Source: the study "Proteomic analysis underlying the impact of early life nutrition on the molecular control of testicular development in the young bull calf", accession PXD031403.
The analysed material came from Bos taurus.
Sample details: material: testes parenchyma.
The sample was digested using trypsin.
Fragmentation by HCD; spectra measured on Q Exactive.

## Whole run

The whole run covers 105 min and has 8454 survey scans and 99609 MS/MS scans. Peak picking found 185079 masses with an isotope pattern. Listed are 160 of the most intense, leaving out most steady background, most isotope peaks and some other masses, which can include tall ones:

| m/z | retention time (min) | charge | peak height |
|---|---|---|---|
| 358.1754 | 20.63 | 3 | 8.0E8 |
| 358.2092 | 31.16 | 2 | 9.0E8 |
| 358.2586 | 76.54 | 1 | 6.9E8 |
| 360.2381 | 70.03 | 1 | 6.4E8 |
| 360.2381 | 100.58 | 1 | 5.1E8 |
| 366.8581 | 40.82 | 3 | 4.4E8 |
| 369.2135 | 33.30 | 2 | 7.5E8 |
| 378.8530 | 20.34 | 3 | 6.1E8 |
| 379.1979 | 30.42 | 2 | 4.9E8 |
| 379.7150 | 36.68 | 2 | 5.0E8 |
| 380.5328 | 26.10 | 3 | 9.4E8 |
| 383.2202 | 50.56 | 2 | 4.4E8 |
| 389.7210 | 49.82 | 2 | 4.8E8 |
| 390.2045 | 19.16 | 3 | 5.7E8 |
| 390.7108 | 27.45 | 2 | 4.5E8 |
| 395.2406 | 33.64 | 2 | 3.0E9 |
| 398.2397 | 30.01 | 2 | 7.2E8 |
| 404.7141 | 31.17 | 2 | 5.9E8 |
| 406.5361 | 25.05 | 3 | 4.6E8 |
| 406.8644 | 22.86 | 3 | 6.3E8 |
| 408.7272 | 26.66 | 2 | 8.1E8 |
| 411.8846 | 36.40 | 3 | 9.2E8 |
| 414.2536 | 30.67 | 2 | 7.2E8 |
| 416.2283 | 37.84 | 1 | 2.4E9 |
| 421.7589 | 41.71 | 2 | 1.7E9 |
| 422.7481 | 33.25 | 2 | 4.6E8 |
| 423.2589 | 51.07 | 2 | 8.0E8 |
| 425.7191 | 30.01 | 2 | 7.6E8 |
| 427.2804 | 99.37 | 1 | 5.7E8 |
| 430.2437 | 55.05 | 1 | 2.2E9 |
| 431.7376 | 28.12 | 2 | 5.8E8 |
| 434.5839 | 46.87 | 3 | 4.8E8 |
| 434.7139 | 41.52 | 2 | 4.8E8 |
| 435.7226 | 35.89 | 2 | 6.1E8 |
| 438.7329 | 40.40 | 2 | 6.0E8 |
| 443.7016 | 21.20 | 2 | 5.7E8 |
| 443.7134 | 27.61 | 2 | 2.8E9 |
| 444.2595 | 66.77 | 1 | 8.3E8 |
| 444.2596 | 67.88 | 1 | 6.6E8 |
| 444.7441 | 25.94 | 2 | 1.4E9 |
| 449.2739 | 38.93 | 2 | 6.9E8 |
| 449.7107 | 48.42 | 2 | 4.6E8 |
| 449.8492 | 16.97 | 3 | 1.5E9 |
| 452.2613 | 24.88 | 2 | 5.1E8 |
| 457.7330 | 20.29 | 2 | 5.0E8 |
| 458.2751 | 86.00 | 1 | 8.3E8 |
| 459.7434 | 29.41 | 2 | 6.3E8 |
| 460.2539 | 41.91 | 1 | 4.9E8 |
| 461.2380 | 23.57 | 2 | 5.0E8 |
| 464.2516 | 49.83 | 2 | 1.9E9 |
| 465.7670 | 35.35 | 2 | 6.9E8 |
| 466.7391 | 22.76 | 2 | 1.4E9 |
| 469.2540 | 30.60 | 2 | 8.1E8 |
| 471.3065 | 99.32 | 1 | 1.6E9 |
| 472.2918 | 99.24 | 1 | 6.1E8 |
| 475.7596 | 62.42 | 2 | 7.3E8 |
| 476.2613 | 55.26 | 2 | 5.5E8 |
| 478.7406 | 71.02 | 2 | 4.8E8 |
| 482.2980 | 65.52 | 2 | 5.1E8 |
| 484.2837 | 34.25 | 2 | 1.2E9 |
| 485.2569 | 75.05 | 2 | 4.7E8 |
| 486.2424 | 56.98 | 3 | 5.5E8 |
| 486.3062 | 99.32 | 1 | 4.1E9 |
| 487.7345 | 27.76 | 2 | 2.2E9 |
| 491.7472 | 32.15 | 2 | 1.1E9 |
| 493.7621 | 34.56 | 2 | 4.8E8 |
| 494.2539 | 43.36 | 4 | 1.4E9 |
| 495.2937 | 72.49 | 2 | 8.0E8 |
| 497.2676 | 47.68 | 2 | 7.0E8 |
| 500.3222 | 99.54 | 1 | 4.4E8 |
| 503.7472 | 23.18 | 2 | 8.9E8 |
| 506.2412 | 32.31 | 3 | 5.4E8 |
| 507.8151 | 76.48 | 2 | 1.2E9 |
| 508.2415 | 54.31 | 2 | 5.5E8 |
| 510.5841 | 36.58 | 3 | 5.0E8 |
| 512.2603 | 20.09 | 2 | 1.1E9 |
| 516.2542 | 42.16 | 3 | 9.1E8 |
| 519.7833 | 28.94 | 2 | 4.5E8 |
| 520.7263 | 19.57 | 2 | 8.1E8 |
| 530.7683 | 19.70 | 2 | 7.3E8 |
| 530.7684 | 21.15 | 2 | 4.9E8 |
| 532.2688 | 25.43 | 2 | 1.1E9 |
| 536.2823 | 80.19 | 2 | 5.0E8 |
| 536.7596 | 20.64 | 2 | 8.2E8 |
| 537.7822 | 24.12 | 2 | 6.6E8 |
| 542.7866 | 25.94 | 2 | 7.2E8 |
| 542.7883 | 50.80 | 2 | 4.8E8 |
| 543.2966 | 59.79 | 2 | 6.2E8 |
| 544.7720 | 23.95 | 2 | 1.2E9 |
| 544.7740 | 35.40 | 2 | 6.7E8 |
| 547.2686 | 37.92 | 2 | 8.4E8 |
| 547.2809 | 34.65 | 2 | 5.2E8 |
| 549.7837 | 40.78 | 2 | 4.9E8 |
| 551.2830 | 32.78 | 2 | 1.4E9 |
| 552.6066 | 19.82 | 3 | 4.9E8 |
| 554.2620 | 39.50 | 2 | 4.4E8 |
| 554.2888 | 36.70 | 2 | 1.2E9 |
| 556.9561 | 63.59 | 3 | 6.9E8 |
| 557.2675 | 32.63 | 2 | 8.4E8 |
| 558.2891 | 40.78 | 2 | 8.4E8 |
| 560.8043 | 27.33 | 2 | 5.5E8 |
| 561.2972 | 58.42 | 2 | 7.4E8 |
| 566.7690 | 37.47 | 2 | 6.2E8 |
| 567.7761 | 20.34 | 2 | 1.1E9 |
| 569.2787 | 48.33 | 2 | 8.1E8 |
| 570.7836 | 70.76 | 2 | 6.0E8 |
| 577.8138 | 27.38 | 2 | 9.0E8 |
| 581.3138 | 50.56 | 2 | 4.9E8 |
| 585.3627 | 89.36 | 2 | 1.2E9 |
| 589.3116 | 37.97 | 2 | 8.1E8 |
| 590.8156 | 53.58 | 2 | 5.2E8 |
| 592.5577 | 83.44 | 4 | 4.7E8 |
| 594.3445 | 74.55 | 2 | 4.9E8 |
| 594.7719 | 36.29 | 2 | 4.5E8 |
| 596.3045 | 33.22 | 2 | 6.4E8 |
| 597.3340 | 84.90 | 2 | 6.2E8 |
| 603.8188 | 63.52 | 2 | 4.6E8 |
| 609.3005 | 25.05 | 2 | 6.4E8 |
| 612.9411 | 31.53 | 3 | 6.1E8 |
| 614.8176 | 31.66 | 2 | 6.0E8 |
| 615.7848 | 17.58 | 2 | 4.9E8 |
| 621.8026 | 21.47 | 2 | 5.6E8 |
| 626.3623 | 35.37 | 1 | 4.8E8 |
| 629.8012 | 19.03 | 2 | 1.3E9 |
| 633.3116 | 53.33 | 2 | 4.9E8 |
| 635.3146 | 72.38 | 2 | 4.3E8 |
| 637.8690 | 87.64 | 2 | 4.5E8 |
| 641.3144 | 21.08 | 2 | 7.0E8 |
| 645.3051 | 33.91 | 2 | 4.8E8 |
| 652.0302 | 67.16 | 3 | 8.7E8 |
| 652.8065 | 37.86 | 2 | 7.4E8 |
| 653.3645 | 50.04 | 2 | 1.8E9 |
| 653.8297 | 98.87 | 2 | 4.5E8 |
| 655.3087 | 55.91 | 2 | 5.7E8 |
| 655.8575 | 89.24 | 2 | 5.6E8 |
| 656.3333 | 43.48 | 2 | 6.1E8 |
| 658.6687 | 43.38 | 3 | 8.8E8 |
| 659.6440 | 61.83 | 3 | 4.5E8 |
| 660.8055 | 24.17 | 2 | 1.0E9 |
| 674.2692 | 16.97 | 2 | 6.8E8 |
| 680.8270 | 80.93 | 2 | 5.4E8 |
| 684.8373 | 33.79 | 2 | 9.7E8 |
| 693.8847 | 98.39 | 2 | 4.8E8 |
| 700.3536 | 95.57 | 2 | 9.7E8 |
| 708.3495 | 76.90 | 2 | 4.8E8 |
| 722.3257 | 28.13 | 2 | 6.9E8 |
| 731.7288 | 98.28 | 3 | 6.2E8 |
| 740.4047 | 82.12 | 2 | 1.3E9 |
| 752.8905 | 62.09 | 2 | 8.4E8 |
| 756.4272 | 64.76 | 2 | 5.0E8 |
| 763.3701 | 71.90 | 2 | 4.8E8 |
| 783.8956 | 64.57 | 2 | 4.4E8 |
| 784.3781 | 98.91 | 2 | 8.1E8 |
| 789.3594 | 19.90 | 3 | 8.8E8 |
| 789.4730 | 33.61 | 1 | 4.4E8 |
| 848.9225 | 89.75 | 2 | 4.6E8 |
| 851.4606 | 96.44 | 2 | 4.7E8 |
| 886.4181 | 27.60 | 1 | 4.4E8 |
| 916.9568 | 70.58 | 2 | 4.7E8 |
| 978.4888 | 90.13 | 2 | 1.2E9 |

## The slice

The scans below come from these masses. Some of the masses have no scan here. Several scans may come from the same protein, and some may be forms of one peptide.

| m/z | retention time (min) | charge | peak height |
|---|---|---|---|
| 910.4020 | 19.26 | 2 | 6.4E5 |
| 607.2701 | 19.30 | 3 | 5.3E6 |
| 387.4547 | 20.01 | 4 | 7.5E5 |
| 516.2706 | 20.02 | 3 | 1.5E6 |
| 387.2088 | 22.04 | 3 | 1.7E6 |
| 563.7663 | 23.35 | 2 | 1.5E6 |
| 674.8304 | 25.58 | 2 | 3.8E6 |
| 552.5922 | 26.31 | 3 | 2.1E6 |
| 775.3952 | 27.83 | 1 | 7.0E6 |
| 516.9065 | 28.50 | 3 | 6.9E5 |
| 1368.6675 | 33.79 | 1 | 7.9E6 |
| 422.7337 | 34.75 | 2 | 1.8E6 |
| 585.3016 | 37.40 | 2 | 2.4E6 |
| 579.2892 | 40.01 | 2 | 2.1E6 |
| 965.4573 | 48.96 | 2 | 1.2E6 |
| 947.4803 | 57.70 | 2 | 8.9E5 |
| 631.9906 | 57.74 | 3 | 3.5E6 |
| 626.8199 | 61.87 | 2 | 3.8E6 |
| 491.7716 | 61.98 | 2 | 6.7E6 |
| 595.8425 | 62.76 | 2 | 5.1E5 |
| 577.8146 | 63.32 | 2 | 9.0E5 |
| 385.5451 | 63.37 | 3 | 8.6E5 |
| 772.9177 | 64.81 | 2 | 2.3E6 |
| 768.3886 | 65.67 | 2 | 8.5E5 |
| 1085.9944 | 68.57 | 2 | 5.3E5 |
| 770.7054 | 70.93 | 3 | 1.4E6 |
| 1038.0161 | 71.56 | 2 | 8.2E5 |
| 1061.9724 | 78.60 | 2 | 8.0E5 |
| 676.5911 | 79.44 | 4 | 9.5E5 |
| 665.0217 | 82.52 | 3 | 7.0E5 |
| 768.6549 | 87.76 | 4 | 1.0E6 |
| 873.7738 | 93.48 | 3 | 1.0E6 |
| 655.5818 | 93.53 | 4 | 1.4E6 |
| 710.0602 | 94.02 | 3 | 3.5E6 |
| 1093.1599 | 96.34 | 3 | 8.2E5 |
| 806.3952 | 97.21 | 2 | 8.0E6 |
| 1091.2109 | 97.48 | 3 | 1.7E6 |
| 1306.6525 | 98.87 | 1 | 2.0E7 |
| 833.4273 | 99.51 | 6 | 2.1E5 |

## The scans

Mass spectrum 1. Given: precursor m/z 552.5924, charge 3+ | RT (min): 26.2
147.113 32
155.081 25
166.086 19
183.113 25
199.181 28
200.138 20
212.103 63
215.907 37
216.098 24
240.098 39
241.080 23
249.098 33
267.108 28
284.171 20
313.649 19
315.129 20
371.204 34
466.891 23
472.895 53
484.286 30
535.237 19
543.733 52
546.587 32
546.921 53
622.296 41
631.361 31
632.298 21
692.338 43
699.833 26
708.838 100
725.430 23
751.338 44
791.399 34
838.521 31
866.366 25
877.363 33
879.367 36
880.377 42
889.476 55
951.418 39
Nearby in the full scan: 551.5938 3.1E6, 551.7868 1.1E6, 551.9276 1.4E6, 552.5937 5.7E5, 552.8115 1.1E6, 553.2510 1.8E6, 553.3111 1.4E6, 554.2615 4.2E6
Annotated peaks: no assignments
Candidate: unassigned

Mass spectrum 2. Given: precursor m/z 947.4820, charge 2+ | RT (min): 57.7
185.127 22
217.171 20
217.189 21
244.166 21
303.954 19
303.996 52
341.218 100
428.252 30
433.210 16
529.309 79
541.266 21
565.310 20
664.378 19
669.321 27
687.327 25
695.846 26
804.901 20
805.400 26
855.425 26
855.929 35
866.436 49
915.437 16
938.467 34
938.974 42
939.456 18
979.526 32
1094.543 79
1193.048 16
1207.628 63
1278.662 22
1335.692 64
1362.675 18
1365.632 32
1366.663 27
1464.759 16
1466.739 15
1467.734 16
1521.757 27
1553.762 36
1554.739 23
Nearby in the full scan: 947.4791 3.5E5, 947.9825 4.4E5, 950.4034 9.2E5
Annotated peaks:
* 185.13 = b2
* 244.17 = y2
* 341.22 = y3
* 428.25 = y4
* 541.27 = b6-18
* 565.31 = y5
* 664.38 = y6
* 669.32 = b8-18
* 687.33 = b8
* 804.90 = y16^2
* 805.40 = y16^2+i
* 855.43 = y17^2
* 855.93 = y17^2+i
* 866.44 = y8
* 915.44 = b10
* 938.47 = parent-18^2
* 938.97 = parent-17^2
* 979.53 = y9
* 1094.54 = y10
* 1207.63 = y11
* 1278.66 = y12
* 1335.69 = y13
* 1464.76 = y14
* 1466.74 = b15
* 1467.73 = b15+i
* 1521.76 = y15
* 1553.76 = b16
Candidate: ALTSGEGALDLSDVHSPPK
Confidence in the match: 99%
Protein: Centrosomal protein 43 (CEP43, Q2YDD1)

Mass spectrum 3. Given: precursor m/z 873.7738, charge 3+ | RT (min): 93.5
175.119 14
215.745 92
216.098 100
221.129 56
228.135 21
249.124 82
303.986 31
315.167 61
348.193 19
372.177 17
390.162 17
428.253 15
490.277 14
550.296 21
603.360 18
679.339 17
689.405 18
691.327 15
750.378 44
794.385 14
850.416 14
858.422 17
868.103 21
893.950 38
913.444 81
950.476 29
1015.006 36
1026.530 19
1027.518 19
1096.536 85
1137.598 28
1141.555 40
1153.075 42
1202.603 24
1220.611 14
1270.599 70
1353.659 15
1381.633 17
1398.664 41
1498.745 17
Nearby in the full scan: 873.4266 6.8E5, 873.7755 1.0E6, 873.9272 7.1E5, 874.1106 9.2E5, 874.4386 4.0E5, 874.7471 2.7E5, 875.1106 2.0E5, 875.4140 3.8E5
Annotated peaks:
* 216.10 = b2
* 315.17 = b3
* 428.25 = b4
* 794.39 = y13^2
* 858.42 = y14^2
* 868.10 = parent-17^3
* 893.95 = y15^2
* 950.48 = y16^2
* 1015.01 = y17^2
* 1096.54 = y18^2
* 1137.60 = y9
* 1153.08 = y19^2
* 1202.60 = y20^2
* 1353.66 = b12
Candidate: TNVLYELAQYASEPTEHEQLRK
Confidence in the match: 90%
Protein: NADPH--cytochrome P450 reductase (POR, Q3SYT8)
Probably co-isolated: TFVQEDIYAEFVER, charge 2, m/z 873.43; its peaks: y1 175.12, b2 249.12, b3 348.19, y4 550.30, y5 679.34, y6 750.38, y7 913.44, y8 1026.53, y9 1141.56, y10 1270.60, y11 1398.66

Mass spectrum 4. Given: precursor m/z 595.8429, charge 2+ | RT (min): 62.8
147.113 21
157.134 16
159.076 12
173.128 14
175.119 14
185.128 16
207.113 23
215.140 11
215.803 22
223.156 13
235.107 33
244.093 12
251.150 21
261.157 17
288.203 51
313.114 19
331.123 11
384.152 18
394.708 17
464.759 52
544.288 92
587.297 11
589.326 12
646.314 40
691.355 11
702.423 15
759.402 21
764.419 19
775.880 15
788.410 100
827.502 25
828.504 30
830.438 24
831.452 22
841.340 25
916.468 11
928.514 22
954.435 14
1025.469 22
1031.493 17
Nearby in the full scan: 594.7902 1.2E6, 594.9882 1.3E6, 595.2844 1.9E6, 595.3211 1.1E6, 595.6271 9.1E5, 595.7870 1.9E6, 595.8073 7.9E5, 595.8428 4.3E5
Annotated peaks:
* 147.11 = y1
* 157.13 = a2
* 185.13 = b2
* 764.42 = y7
Candidate: IALEGANVIYK
Confidence in the match: 40%
Protein: TATA box-binding protein-like 1 (TBPL1, Q32LB1), if the peptide is right

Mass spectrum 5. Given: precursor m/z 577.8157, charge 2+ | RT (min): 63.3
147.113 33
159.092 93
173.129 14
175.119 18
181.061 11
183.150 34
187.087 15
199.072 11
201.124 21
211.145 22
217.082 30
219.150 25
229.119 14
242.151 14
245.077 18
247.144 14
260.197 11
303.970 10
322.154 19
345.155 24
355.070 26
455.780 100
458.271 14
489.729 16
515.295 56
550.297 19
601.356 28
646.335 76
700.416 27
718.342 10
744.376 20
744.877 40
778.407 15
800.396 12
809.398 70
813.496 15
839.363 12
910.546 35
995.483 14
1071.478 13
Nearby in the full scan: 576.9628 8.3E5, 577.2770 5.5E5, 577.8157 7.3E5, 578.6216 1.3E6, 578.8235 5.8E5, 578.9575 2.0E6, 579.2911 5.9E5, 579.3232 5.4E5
Annotated peaks:
* 147.11 = y1
* 201.12 = y2-17
* 217.08 = a2
* 245.08 = b2
* 455.78 = y8^2
* 700.42 = y6
* 813.50 = y7
* 910.55 = y8
Candidate: DEPLVHVFAK
Confidence in the match: 99%
Protein: Proteasome assembly chaperone 3 (PSMG3, Q2NKS3)

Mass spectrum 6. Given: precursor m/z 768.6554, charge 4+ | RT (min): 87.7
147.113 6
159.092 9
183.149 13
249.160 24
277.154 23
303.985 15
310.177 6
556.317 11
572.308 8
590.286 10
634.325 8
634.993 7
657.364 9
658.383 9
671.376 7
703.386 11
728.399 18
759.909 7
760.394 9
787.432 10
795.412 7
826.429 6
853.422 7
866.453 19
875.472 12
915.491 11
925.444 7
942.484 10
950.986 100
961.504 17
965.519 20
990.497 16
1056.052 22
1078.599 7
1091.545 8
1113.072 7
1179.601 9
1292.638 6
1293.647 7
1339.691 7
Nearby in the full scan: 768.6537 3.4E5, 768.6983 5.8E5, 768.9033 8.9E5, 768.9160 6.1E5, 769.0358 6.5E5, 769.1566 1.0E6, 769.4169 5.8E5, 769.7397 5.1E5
Annotated peaks:
* 249.16 = a2
* 277.15 = b2
* 634.33 = y16^3
* 795.41 = y13^2
* 950.99 = y16^2
* 961.50 = b9
* 1056.05 = y18^2
* 1113.07 = y19^2
Candidate: LYLEGTGINPIPVDLHEQQLSLNQHSR
Confidence in the match: 60%
Protein: NAD kinase 2, mitochondrial (NADK2, A0A3Q1LR42), if the peptide is right
Probably co-isolated: PPYTIVYFPVQGR, charge 2, m/z 768.91; its peaks: y5 556.32, b5 572.31, b6 671.38, y6 703.39, y7 866.45, y8 965.52, y9 1078.60

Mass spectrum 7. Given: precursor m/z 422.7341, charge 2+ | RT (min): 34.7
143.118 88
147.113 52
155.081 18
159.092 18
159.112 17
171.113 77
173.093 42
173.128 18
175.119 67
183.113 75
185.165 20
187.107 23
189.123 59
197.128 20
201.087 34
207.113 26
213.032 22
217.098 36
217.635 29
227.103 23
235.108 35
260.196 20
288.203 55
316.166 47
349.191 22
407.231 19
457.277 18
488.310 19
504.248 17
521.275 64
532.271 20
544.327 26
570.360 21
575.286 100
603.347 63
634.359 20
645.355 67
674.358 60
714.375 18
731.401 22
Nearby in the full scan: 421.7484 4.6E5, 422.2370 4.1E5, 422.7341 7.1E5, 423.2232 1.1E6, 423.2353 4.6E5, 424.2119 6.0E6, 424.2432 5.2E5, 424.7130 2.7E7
Annotated peaks:
* 143.12 = a2
* 147.11 = y1
* 171.11 = b2
* 349.19 = y3
* 575.29 = y5
* 674.36 = y6
Candidate: AVVPEMAK
Confidence in the match: 95%
Protein: Dehydrogenase/reductase SDR family member 4 (DHRS4, Q8SPU8)

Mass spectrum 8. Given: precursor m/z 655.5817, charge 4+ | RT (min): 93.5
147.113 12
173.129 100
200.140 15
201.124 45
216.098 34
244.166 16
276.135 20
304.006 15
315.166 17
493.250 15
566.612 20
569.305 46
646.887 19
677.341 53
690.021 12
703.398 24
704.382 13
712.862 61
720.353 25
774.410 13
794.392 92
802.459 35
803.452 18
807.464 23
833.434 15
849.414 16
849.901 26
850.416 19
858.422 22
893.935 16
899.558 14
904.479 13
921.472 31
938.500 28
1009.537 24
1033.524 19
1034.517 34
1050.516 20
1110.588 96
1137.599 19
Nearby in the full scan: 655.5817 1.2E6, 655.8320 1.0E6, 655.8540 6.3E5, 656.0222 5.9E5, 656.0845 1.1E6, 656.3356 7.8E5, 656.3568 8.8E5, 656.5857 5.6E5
The same neutral mass as scan 3, in a different charge state and at about the same time. The peaks in common include that scan's b2, b3, y9, y13^2, y14^2 and y15^2.
Annotated peaks:
* 147.11 = y1
* 200.14 = y3-17^2
* 216.10 = b2
* 315.17 = b3
* 569.31 = y9^2
* 677.34 = y11^2
* 712.86 = y12^2
* 720.35 = b6
* 794.39 = y13^2
* 833.43 = b7
* 849.41 = y14-18^2
* 849.90 = y14-17^2
* 858.42 = y14^2
* 893.94 = y15^2
* 904.48 = b8
* 1137.60 = y9
Candidate: TNVLYELAQYASEPTEHEQLRK
Confidence in the match: 90%
Protein: NADPH--cytochrome P450 reductase (POR, Q3SYT8)
Probably co-isolated: TVTAMDVVYALK, charge 2, m/z 655.85; its peaks: b2 201.12, y7 807.46, y8 938.50, y9 1009.54, y10 1110.59

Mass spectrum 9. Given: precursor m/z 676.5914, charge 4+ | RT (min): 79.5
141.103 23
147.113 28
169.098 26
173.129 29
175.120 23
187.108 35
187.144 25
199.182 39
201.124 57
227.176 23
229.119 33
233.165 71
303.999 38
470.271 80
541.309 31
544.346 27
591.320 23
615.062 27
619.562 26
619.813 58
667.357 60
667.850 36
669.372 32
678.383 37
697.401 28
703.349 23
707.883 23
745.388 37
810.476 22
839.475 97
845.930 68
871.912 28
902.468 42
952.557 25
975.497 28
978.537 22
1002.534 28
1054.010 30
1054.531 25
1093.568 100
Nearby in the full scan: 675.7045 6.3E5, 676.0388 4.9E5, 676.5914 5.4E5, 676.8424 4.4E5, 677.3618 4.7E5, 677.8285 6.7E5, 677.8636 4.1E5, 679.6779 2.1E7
Annotated peaks:
* 147.11 = y1
* 201.12 = a2
* 229.12 = b2
* 591.32 = y5
* 619.56 = y24^4
* 619.81 = y24^4+i
* 845.93 = y16^2
* 902.47 = y17^2
* 1002.53 = y9-17
* 1054.01 = y20^2
Candidate: EVPATVDGMLGGYGHISSIDINSSRK
Confidence in the match: 60%
Protein: N-terminal Xaa-Pro-Lys N-methyltransferase 1 (NTMT1, Q2T9N3), if the peptide is right

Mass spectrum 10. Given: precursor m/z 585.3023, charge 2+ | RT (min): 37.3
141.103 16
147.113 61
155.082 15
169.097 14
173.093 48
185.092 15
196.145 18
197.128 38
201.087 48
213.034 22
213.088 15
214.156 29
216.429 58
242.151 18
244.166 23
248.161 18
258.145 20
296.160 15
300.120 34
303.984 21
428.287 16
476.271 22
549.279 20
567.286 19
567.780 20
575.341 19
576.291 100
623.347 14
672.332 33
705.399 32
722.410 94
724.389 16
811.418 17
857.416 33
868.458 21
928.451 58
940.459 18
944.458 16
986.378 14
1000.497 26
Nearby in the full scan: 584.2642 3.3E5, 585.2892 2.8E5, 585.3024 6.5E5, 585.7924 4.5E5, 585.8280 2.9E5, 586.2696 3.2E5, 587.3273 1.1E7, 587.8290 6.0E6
Annotated peaks:
* 147.11 = y1
* 214.16 = a2
* 242.15 = b2
* 258.15 = y2-17
* 296.16 = b3-17
* 567.29 = b6-18
* 576.29 = parent-18^2
* 672.33 = y5
* 857.42 = y7
* 928.45 = y8
Candidate: QLAGQSFYQK
Confidence in the match: 90%
Protein: Filamin-binding LIM protein 1 (FBLIM1, Q1JQB5)

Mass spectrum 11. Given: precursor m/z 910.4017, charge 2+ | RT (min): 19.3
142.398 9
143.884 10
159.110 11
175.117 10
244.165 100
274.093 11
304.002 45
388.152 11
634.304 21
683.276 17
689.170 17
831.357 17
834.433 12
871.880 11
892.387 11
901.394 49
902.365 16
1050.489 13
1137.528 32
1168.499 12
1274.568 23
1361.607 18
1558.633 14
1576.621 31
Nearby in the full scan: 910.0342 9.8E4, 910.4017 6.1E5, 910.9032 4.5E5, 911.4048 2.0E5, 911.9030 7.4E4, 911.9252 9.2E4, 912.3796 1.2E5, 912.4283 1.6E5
Annotated peaks:
* 244.17 = y2
* 388.15 = b4
* 634.30 = y6
* 683.28 = b7
* 831.36 = y16^2
* 834.43 = y8
* 901.39 = parent-18^2
* 1050.49 = y10
* 1137.53 = y11
* 1168.50 = b12-18
* 1274.57 = y12
* 1361.61 = y13
* 1558.63 = b16-18
* 1576.62 = b16
Candidate: ASNDASHSDTSISSSEPK
Confidence in the match: 99%
Protein: Centrosomal protein 43 (CEP43, Q2YDD1)

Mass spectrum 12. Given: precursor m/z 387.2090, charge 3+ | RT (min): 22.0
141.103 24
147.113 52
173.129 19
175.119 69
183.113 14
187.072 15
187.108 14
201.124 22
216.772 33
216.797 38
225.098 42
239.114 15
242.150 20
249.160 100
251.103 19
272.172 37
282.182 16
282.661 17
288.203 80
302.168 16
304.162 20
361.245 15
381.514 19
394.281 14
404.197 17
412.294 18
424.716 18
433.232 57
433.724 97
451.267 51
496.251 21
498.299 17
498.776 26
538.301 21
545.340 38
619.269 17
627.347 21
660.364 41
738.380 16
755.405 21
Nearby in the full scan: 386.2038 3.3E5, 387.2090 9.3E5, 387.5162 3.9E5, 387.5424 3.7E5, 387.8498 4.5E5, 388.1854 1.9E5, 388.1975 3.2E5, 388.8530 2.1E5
Annotated peaks:
* 147.11 = y1
* 249.16 = a2
* 361.25 = y3
* 433.23 = y7-18^2
* 433.72 = y7-17^2
* 498.30 = y4
* 498.78 = y8^2
* 627.35 = y5
* 738.38 = y6-17
* 755.41 = y6
Candidate: YLQQEHTIK
Confidence in the match: 99%
Protein: Coiled-coil domain containing 186 (CCDC186, F1MFA7)

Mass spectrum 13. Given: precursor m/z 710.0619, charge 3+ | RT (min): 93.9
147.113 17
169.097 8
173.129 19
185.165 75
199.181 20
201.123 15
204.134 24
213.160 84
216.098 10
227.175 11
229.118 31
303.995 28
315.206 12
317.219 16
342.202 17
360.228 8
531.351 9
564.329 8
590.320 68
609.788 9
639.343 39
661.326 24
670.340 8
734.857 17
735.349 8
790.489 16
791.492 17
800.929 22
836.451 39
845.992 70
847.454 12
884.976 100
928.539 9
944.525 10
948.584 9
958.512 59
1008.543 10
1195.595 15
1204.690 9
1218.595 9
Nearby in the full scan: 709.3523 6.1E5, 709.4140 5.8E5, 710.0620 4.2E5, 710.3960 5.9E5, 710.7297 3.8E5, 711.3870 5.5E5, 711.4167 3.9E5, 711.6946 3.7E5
Annotated peaks:
* 147.11 = y1
* 169.10 = internal PA
* 185.17 = a2
* 199.18 = internal LI-28
* 201.12 = internal DL-28
* 204.13 = y2
* 213.16 = b2
* 227.18 = internal LI
* 229.12 = internal DL
* 317.22 = y3
* 342.20 = internal DLI
* 360.23 = b3
* 531.35 = y5
* 590.32 = y16^3
* 639.34 = y17^3
* 800.93 = y14^2
* 836.45 = y15^2
* 884.98 = y16^2
* 958.51 = y17^2
Candidate: IVFPAAEDREQDLITIIGK
Confidence in the match: 90%
Protein: Vigilin (HDLBP, A0A3Q1NND0)

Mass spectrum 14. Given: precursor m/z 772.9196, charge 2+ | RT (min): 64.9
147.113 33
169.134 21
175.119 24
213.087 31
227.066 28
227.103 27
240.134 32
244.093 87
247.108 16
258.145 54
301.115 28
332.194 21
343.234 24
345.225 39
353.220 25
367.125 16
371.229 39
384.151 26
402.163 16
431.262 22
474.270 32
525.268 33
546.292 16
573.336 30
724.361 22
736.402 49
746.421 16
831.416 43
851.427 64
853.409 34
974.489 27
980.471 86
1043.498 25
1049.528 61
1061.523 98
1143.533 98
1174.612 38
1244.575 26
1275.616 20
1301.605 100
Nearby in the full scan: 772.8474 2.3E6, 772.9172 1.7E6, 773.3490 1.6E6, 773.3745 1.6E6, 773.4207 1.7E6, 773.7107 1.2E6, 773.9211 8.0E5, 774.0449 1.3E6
Annotated peaks:
* 147.11 = y1
* 240.13 = b3-18
* 258.15 = b3
* 332.19 = y3
* 343.23 = a4
* 353.22 = b4-18
* 371.23 = b4
* 431.26 = y4
* 546.29 = y5
* 974.49 = y9
* 1061.52 = y10
* 1174.61 = y11
Candidate: IGSLLSNNSLDVNAK
Confidence in the match: 99%
Protein: Centrosomal protein 43 (CEP43, Q2YDD1)
Probably co-isolated: DQGTYEDYVEGLR, charge 2, m/z 772.85; its peaks: y1 175.12, b2 244.09, b3 301.12, y3 345.23, b4 402.16, y4 474.27, y5 573.34, y6 736.40, y7 851.43, y8 980.47, y9 1143.53, y10 1244.58, y11 1301.61

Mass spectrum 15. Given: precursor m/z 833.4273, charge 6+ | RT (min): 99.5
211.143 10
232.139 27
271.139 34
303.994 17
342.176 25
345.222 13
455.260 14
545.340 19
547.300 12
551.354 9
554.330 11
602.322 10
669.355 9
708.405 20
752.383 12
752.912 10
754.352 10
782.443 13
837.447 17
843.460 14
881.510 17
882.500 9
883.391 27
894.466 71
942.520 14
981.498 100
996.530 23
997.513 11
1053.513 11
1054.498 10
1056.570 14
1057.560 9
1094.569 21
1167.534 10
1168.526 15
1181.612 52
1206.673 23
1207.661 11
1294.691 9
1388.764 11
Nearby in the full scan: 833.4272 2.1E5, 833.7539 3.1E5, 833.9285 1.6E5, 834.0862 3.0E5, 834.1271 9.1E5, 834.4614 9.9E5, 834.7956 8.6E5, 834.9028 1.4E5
Annotated peaks: no assignments
Candidate: none found

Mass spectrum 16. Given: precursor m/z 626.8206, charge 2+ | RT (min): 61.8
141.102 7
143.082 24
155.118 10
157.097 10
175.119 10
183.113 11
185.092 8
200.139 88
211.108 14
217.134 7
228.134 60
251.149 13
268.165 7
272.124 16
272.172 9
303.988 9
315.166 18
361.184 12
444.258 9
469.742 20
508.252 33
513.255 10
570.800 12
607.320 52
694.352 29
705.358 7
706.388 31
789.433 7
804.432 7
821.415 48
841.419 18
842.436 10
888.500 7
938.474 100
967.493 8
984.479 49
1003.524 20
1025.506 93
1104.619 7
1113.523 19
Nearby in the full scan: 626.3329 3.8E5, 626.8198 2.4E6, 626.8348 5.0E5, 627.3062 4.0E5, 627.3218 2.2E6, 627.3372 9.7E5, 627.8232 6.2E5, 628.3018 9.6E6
Annotated peaks:
* 157.10 = internal SP-28
* 175.12 = y1
* 185.09 = internal SP
* 200.14 = a2
* 211.11 = b2-17
* 228.13 = b2
* 272.17 = y2
* 315.17 = b3
* 444.26 = y4
* 469.74 = y8^2
* 513.26 = y9^2
* 607.32 = y5
* 694.35 = y6
* 841.42 = y7
* 938.47 = y8
* 1025.51 = y9
Candidate: NISPFSYTAPR
Confidence in the match: 99%
Protein: Integrin beta-5 (ITGB5, P80747)

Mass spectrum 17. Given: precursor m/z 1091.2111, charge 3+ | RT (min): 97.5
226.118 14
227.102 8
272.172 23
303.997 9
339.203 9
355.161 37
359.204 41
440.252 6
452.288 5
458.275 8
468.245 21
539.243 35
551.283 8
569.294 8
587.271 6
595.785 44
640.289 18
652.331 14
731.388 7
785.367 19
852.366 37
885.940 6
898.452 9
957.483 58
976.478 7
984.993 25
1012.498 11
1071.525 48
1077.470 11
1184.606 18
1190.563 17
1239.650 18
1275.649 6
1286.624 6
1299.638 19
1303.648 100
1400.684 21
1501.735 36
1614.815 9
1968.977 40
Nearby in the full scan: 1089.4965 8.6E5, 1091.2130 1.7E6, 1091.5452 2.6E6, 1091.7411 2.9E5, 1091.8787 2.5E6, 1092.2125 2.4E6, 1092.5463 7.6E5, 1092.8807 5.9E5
Annotated peaks:
* 226.12 = internal PQ
* 227.10 = internal PE
* 272.17 = y2
* 339.20 = internal PQL
* 355.16 = internal PEQ
* 359.20 = y3
* 452.29 = internal PQLI
* 458.28 = y4
* 468.25 = internal IPEQ
* 539.24 = b9^2
* 551.28 = internal PDPQL
* 569.29 = internal PEQIT
* 587.27 = b10-17^2
* 595.79 = b10^2
* 640.29 = b5
* 652.33 = b11^2
* 731.39 = y6
* 852.37 = b7
* 885.94 = b15^2
* 957.48 = y8
* 976.48 = y17-17^2
* 984.99 = y17^2
* 1071.53 = y9
* 1077.47 = b9
* 1184.61 = y10
* 1190.56 = b10
* 1239.65 = b11-64
* 1275.65 = a11
* 1286.62 = b11-17
* 1299.64 = y11
* 1303.65 = b11
* 1501.74 = y13
* 1614.82 = y14
* 1968.98 = y17
Candidate: M(+15.99)QHLNPDPQLIPEQITTDINPEC(+57.02)LVSPR
Confidence in the match: 99%
Protein: FERM domain containing kindlin 2 (FERMT2, A0AAA9SXS5)

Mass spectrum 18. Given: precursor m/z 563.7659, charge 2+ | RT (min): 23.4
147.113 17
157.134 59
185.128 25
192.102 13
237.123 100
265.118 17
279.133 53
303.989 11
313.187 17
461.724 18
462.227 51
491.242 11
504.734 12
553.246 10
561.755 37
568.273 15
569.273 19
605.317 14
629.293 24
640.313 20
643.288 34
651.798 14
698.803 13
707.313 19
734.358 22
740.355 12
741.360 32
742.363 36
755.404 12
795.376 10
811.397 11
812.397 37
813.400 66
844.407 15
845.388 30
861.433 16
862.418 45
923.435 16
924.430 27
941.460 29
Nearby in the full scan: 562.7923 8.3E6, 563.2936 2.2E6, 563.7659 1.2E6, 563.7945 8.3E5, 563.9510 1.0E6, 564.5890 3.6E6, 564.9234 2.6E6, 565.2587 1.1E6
Annotated peaks:
* 147.11 = y1
* 237.12 = a2
* 265.12 = b2
* 504.73 = y8-17^2
* 605.32 = y5
* 734.36 = y6
* 844.41 = y7-18
* 845.39 = y7-17
* 862.42 = y7
Candidate: TYQESEEIK
Confidence in the match: 99%
Protein: Coiled-coil domain containing 186 (CCDC186, F1MFA7)
Probably co-isolated: ALQATAGNSYK, charge 2, m/z 562.29; its peaks: b2 185.13, b3 313.19, y5 568.27, y7 740.36, y8 811.40

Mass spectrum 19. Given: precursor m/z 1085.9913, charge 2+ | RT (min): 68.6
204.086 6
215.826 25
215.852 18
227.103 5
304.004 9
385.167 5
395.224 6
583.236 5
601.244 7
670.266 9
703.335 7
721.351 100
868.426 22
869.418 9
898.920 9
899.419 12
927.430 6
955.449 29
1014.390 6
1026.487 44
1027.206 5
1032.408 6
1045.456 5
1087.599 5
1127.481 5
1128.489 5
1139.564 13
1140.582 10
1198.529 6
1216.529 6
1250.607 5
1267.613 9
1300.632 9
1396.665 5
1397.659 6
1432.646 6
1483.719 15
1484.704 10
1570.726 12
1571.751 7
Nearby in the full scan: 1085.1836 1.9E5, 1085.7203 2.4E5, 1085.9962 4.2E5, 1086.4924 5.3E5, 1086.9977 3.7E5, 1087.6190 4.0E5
Annotated peaks:
* 227.10 = internal PE
* 395.22 = y3
* 583.24 = b6-18
* 601.24 = b6
* 670.27 = b7-18
* 703.34 = y7-18
* 721.35 = y7
* 868.43 = y8
* 898.92 = y17^2
* 899.42 = y17^2+i
* 927.43 = y18^2
* 955.45 = y9
* 1014.39 = b10-18
* 1026.49 = y10
* 1032.41 = b10
* 1127.48 = b11-18
* 1128.49 = b11-18+i
* 1139.56 = y11
* 1198.53 = b12-18
* 1216.53 = b12
* 1250.61 = y12-17
* 1267.61 = y12
* 1396.67 = y13
* 1397.66 = y13+i
* 1483.72 = y14
* 1570.73 = y15
Candidate: TDTGPESSEQIASFPGGDFTK
Confidence in the match: 99%
Protein: Coiled-coil domain containing 186 (CCDC186, F1MFA7)

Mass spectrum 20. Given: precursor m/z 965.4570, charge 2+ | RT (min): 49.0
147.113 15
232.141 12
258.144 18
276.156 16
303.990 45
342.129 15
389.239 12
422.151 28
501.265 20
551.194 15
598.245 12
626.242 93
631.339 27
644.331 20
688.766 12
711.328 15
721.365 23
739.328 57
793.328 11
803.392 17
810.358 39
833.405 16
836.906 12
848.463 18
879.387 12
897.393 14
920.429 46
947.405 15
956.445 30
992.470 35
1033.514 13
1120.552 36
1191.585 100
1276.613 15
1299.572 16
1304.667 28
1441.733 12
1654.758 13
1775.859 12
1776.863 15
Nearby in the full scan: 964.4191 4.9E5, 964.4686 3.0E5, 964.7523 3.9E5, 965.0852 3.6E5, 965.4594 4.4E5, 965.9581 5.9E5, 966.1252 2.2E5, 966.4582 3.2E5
Annotated peaks:
* 147.11 = y1
* 258.14 = y2-18
* 276.16 = y2
* 342.13 = b3-18
* 389.24 = y3
* 598.25 = a5
* 626.24 = b5
* 631.34 = y5
* 644.33 = y12-17^2
* 711.33 = a6
* 721.37 = y13^2
* 739.33 = b6
* 810.36 = b7
* 833.41 = y7
* 879.39 = b8-18
* 897.39 = b8
* 920.43 = y8
* 956.45 = parent-18^2
* 992.47 = b9-18
* 1033.51 = y9
* 1120.55 = y10
* 1191.59 = y11
* 1299.57 = b12
* 1304.67 = y12
* 1441.73 = y13
* 1654.76 = b15
Candidate: (+42.01)-SETEHIASISSDQNIEK
Confidence in the match: 99%
Protein: Coiled-coil domain containing 186 (CCDC186, F1MFA7)

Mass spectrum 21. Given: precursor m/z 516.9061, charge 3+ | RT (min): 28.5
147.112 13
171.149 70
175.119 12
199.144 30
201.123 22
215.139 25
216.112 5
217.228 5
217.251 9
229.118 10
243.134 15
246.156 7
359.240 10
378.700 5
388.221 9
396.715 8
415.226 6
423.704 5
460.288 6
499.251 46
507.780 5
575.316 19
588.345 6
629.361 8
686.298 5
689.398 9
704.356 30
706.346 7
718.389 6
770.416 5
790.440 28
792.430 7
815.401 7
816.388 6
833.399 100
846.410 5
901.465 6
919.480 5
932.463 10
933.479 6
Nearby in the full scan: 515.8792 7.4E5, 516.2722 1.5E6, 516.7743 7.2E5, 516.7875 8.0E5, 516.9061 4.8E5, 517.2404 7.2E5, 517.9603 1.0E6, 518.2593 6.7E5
Annotated peaks:
* 147.11 = y1
* 201.12 = y2-17
* 215.14 = a2
* 243.13 = b2
* 770.42 = y7
* 901.47 = y8
Candidate: IEEM(+15.99)EMTNSHLAK
Confidence in the match: 65%
Alternatives: IEEMEM(+15.99)TNSHLAK [25%]
Localization is not certain.
Protein: Leucine-rich repeat flightless-interacting protein 2 (LRRFIP2, Q2T9W6)

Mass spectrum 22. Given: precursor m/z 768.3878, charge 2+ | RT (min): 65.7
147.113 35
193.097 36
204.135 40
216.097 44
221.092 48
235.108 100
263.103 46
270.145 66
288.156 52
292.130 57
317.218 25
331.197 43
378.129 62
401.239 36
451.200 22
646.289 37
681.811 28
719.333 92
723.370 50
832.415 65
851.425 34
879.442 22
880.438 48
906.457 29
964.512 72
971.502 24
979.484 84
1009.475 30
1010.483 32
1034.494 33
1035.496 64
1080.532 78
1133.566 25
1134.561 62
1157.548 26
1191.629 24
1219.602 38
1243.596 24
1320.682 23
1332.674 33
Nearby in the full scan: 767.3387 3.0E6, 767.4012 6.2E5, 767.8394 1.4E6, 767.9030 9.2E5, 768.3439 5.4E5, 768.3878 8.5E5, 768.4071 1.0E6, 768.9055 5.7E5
Annotated peaks:
* 147.11 = y1
* 216.10 = b2
* 331.20 = y3
* 723.37 = y7
* 851.43 = y8
* 964.51 = y9
* 1191.63 = y11
* 1320.68 = y12
Candidate: SQENILQGFSTPSK
Confidence in the match: 99%
Protein: Leucine zipper protein 1 (A0AAA9S794)
Probably co-isolated: SSLLVENQVLM(+15.99)ER, charge 2, m/z 767.40; its peaks: b3 288.16, b4 401.24, y8 1034.49, y9 1133.57

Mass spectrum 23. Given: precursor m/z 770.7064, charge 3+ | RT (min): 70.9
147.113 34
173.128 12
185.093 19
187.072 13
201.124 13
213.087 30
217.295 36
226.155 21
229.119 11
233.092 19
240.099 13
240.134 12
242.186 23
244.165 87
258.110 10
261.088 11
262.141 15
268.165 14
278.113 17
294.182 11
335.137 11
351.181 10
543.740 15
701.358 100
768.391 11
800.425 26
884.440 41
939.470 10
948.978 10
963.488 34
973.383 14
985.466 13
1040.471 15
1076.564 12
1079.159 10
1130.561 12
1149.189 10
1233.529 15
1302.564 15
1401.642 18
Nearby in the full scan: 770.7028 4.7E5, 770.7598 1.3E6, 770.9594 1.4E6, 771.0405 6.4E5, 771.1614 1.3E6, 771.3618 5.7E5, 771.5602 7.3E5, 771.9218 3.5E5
Annotated peaks:
* 187.07 = b2
* 884.44 = y16^2
* 939.47 = y17-18^2
* 1302.56 = y11
* 1401.64 = y12
Candidate: EGVEQPVAVVMEDSSQHEALR
Confidence in the match: 60%
Alternatives: QNSATESADSIEIYVPEAQTR picked at isotope +1 [15%]
The evidence is split between these peptides.
Protein: Leucine zipper protein 1 (A0AAA9S794), if the peptide is right

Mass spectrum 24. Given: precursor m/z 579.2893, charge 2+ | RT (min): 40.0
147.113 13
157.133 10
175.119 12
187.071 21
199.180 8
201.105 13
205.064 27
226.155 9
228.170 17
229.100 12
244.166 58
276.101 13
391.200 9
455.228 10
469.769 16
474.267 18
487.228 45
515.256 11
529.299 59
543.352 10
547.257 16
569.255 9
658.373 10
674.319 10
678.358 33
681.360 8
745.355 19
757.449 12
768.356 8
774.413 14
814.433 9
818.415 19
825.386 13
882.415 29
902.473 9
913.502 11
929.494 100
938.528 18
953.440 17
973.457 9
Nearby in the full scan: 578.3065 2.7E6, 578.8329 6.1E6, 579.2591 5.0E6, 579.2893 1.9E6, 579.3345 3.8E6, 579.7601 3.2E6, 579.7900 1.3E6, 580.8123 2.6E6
Annotated peaks:
* 147.11 = y1
* 157.13 = a2
* 391.20 = y3
* 455.23 = y9-64^2
* 487.23 = y9^2
* 674.32 = y6
* 681.36 = y7-64
* 745.36 = y7
* 973.46 = y9
Candidate: ALPMAGPEPM(+15.99)K
Confidence in the match: 90%
Alternatives: ALPMAGPEM(+15.99)PK [5%]
Two adjacent residues could be the other way round.
Protein: Ia antigen-associated invariant chain (CD74, A0A3Q1MEG8)
Probably co-isolated: M(+15.99)GAGM(+15.99)GFGLER, charge 2, m/z 579.26; its peaks: y1 175.12, b2 205.06, b3 276.10, y4 474.27, y6 678.36, y8 882.42

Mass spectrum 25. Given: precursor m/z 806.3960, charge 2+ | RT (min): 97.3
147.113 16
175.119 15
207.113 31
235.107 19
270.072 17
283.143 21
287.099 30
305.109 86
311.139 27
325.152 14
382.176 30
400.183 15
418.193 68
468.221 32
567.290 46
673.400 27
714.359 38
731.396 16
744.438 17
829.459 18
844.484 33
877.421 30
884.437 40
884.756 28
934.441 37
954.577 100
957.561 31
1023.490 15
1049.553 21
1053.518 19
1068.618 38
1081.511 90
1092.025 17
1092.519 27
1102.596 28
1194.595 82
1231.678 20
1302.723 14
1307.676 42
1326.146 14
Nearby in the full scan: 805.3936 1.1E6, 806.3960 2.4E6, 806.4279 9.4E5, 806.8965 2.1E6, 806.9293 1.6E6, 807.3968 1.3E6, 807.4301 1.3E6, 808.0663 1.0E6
Annotated peaks:
* 283.14 = internal FY-28
* 287.10 = y3-18
* 305.11 = y3
* 311.14 = internal FY
* 400.18 = y4-18
* 418.19 = y4
* 468.22 = b5
* 567.29 = b6
* 714.36 = b7
* 877.42 = b8
* 934.44 = b9
* 1053.52 = a10
* 1081.51 = b10
* 1194.60 = b11
* 1307.68 = b12
Candidate: GTTHAVFYGFLLN(+0.98)GN
Confidence in the match: 50%
Alternatives: GTTHAVFYGFLLNGN(+0.98) [45%]
Localization is not certain.
Protein: Protein HP-25 homolog 1 (Q2KIX7)

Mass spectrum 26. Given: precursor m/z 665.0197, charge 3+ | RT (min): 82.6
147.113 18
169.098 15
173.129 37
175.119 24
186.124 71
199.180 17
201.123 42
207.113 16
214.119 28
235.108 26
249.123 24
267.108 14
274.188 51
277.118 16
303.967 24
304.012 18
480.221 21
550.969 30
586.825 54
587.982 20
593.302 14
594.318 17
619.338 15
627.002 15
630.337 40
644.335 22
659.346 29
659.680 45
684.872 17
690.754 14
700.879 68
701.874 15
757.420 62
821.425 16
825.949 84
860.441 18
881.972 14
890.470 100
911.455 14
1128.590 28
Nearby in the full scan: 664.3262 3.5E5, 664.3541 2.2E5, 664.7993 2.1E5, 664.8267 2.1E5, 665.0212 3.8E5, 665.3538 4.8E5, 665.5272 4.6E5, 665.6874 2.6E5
Annotated peaks:
* 173.13 = internal SL-28
* 175.12 = y1
* 186.12 = a2
* 201.12 = internal SL
* 214.12 = b2
* 267.11 = internal EH
* 274.19 = y2
* 480.22 = b4
* 550.97 = y14^3
* 586.83 = y10^2
* 593.30 = b5
* 627.00 = y16^3
* 644.34 = y11^2
* 659.35 = parent-17^3
* 659.68 = parent-17^3+i
* 700.88 = y12^2
* 757.42 = y13^2
* 821.43 = b7
* 825.95 = y14^2
* 860.44 = b15^2
* 881.97 = y15-17^2
* 890.47 = y15^2
Candidate: NVEHILDSLRNEGIEVR
Confidence in the match: 99%
Protein: NAD kinase 2, mitochondrial (NADK2, A0A3Q1LR42)

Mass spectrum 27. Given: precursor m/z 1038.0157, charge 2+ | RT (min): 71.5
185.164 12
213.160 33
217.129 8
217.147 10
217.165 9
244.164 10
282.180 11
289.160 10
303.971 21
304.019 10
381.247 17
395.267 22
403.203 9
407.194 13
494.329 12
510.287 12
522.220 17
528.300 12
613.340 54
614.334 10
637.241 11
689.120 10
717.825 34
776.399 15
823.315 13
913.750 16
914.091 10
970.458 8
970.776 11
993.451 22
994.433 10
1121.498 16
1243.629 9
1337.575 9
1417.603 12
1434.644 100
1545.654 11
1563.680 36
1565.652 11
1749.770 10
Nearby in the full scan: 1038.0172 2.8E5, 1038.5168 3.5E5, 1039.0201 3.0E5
Annotated peaks:
* 185.16 = a2
* 213.16 = b2
* 289.16 = y2
* 395.27 = b4-18
* 403.20 = y3
* 494.33 = b5-18
* 613.34 = y5
* 717.83 = y12^2
* 776.40 = y6
* 993.45 = y8
* 1121.50 = y9
* 1337.58 = y11
* 1417.60 = y12-17
* 1434.64 = y12
* 1545.65 = y13-18
* 1563.68 = y13
* 1749.77 = y15
Candidate: VLLSVEPTDQGC(+57.02)YPLNNR
Confidence in the match: 99%
Protein: Filamin-binding LIM protein 1 (FBLIM1, Q1JQB5)

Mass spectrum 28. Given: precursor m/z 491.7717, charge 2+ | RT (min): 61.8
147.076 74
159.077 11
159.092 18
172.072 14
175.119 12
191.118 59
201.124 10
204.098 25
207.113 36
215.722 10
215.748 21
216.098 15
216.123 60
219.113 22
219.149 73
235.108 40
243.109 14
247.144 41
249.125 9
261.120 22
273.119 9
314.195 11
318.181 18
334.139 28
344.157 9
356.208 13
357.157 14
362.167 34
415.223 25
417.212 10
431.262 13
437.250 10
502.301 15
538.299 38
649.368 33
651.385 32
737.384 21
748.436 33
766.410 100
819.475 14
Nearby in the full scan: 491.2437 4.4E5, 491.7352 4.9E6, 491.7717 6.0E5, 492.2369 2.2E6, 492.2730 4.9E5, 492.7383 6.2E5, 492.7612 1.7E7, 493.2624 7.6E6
Annotated peaks:
* 207.11 = a2
* 235.11 = b2
* 318.18 = y3
* 431.26 = y4
* 502.30 = y5
* 649.37 = y6
* 748.44 = y7
* 819.48 = y8
Candidate: YAVFALGNK
Confidence in the match: 99%
Protein: NADPH--cytochrome P450 reductase (POR, Q3SYT8)

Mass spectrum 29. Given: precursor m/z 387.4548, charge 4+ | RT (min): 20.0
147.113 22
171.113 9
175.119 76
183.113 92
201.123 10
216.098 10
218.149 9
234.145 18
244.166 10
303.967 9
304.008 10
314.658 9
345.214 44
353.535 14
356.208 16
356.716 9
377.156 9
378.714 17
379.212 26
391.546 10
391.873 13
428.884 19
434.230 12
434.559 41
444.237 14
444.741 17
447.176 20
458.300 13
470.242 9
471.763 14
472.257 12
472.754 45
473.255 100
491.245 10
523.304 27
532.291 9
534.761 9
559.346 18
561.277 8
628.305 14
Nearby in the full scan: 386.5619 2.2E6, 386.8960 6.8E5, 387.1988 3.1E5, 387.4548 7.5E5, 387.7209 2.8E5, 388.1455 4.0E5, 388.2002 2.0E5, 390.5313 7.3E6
Annotated peaks:
* 147.11 = y1
* 201.12 = a2
* 234.15 = y2
* 314.66 = y5^2
* 473.26 = y12^3
* 491.25 = y4
* 628.31 = y5
Candidate: EVQQHALIHQESK
Confidence in the match: 90%
Protein: Zinc finger Y-chromosomal protein (ZFY, Q95LI3) (or a close relative)

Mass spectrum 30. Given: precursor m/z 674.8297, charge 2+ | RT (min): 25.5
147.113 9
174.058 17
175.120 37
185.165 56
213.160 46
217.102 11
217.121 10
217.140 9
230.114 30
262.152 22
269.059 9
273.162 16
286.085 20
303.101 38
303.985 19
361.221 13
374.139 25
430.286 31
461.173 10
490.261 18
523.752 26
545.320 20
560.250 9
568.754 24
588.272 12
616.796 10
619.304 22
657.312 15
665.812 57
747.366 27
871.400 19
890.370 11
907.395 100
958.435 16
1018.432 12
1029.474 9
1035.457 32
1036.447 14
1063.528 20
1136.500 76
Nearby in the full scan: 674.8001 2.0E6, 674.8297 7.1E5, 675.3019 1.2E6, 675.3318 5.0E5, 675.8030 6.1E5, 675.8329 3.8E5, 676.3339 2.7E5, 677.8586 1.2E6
Annotated peaks:
* 175.12 = y1
* 185.17 = a2
* 213.16 = b2
* 230.11 = internal TQ
* 262.15 = y2
* 361.22 = y3
* 490.26 = y4
* 568.75 = y9^2
* 619.30 = y5
* 747.37 = y6
* 890.37 = y7-17
* 907.40 = y7
* 1018.43 = y8-17
* 1035.46 = y8
* 1136.50 = y9
Candidate: VLTQC(+57.02)QEEVSR
Confidence in the match: 99%
Protein: Ia antigen-associated invariant chain (CD74, A0A3Q1MEG8)

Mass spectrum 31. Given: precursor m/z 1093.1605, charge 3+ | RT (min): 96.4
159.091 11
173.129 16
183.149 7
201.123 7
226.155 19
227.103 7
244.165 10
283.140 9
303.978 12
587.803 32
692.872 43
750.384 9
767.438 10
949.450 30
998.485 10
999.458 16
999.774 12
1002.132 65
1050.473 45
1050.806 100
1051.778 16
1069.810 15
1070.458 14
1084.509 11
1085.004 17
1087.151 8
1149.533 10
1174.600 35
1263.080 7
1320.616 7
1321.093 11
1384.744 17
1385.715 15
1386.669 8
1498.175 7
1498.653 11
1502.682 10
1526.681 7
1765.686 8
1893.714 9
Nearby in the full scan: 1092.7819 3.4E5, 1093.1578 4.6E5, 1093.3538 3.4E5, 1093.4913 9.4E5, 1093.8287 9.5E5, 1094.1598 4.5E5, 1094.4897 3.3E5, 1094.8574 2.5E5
Annotated peaks:
* 159.09 = immonium W
* 283.14 = b4
* 587.80 = y10^2
* 692.87 = y12^2
* 750.38 = y13^2
* 949.45 = y8
* 998.49 = y17^2
* 1050.47 = y28^3
* 1050.81 = y28^3+i
* 1084.51 = y19^2
* 1085.00 = y19^2+i
* 1087.15 = parent-18^3
* 1174.60 = y10
* 1263.08 = y22^2
* 1320.62 = y23^2
* 1384.74 = y12
* 1498.18 = y26^2
* 1526.68 = y27^2
* 1893.71 = b18
Candidate: AGPGPEEDDLEGDSFFDDPIPKPEAAYGWR
Confidence in the match: 90%
Protein: Centrosomal protein 43 (CEP43, Q2YDD1)

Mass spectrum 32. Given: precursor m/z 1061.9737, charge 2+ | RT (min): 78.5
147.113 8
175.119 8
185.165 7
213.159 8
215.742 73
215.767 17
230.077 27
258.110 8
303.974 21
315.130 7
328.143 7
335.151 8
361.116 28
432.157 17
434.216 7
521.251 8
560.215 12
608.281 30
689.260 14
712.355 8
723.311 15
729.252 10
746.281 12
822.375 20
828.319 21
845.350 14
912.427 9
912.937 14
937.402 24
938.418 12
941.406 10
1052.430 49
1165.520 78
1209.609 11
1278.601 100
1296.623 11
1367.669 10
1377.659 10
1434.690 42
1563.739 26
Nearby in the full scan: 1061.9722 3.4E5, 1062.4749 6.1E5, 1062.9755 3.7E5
Annotated peaks:
* 175.12 = y1
* 185.17 = internal VI-28
* 213.16 = internal VI
* 230.08 = b2
* 258.11 = internal QE
* 315.13 = internal QEG
* 335.15 = y2
* 361.12 = b3
* 432.16 = b4
* 434.22 = y3
* 521.25 = y4
* 560.22 = b5
* 608.28 = y5
* 689.26 = b6
* 723.31 = y6
* 729.25 = b7-17
* 746.28 = b7
* 822.38 = y7
* 828.32 = b8-17
* 845.35 = b8
* 937.40 = y8
* 938.42 = y17-18^2
* 941.41 = b9-17
* 1052.43 = y9
* 1165.52 = y10
* 1278.60 = y11
* 1377.66 = y12
* 1434.69 = y13
* 1563.74 = y14
Candidate: DNMAQEGVILDDVDSSVC(+57.02)R
Confidence in the match: 99%
Protein: N-terminal Xaa-Pro-Lys N-methyltransferase 1 (NTMT1, Q2T9N3)

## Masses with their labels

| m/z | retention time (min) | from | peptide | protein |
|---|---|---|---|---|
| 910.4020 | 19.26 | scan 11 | ASNDASHSDTSISSSEPK | CEP43 |
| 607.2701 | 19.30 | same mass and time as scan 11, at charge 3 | ASNDASHSDTSISSSEPK | CEP43 |
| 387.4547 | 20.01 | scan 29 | EVQQHALIHQESK | ZFY (or a close relative) |
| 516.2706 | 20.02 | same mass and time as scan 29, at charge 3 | EVQQHALIHQESK | ZFY (or a close relative) |
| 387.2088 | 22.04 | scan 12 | YLQQEHTIK | CCDC186 |
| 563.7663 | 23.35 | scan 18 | TYQESEEIK | CCDC186 |
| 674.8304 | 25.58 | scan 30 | VLTQC(+57.02)QEEVSR | CD74 |
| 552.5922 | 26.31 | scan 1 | no label | - |
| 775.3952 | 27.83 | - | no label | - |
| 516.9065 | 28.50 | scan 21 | IEEM(+15.99)EMTNSHLAK (site uncertain) | LRRFIP2 |
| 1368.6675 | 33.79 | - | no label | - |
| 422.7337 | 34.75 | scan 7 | AVVPEMAK | DHRS4 |
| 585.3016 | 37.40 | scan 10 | QLAGQSFYQK | FBLIM1 |
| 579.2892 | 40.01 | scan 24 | ALPMAGPEPM(+15.99)K | CD74 |
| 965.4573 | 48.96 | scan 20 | (+42.01)-SETEHIASISSDQNIEK | CCDC186 |
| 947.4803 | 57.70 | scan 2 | ALTSGEGALDLSDVHSPPK | CEP43 |
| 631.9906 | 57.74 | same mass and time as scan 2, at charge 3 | ALTSGEGALDLSDVHSPPK | CEP43 |
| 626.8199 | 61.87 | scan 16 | NISPFSYTAPR | ITGB5 |
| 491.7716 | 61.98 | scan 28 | YAVFALGNK | POR |
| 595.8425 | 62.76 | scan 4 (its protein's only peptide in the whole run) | IALEGANVIYK (only a guess) | TBPL1, if the peptide is right (rests on one peptide) |
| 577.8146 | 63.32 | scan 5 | DEPLVHVFAK | PSMG3 |
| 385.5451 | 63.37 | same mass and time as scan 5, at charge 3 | DEPLVHVFAK | PSMG3 |
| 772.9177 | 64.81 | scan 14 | IGSLLSNNSLDVNAK | CEP43 |
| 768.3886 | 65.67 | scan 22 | SQENILQGFSTPSK | Leucine zipper protein 1 (A0AAA9S794) |
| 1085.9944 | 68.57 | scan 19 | TDTGPESSEQIASFPGGDFTK | CCDC186 |
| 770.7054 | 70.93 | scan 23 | EGVEQPVAVVMEDSSQHEALR (uncertain) | Leucine zipper protein 1 (A0AAA9S794), if the peptide is right |
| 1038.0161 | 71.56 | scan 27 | VLLSVEPTDQGC(+57.02)YPLNNR | FBLIM1 |
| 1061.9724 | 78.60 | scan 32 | DNMAQEGVILDDVDSSVC(+57.02)R | NTMT1 |
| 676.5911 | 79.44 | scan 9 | EVPATVDGMLGGYGHISSIDINSSRK (uncertain) | NTMT1, if the peptide is right |
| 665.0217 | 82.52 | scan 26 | NVEHILDSLRNEGIEVR | NADK2 |
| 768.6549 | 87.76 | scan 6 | LYLEGTGINPIPVDLHEQQLSLNQHSR (uncertain) | NADK2, if the peptide is right |
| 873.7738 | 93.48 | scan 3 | TNVLYELAQYASEPTEHEQLRK | POR |
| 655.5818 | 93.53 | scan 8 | TNVLYELAQYASEPTEHEQLRK | POR |
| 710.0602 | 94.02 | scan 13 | IVFPAAEDREQDLITIIGK | HDLBP |
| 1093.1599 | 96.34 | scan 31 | AGPGPEEDDLEGDSFFDDPIPKPEAAYGWR | CEP43 |
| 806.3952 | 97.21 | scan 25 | GTTHAVFYGFLLN(+0.98)GN (site uncertain) | Protein HP-25 homolog 1 (Q2KIX7) |
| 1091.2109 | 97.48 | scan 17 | M(+15.99)QHLNPDPQLIPEQITTDINPEC(+57.02)LVSPR | FERMT2 |
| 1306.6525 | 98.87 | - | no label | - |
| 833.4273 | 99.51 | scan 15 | no label | - |

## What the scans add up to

- Scans 2, 11, 14 and 31: 4 peptides of Centrosomal protein 43 (CEP43, Q2YDD1). These scans cover residues 141-159, 195-212 and 226-270 of its 399 residues.
- Scans 3, 8 and 28: 2 peptides of NADPH--cytochrome P450 reductase (POR, Q3SYT8). These scans cover residues 168-176 and 383-404 of its 678 residues.
- Scans 10 and 27: 2 peptides of Filamin-binding LIM protein 1 (FBLIM1, Q1JQB5). These scans cover residues 222-231 and 345-362 of its 378 residues.
- Scans 12, 18, 19 and 20: 4 peptides of Coiled-coil domain containing 186 (CCDC186, F1MFA7). These scans cover residues 2-18, 83-103, 203-211 and 441-449 of its 904 residues.
- Scans 24 and 30: 2 peptides of Ia antigen-associated invariant chain (CD74, A0A3Q1MEG8). These scans cover residues 101-111 and 191-201 of its 268 residues.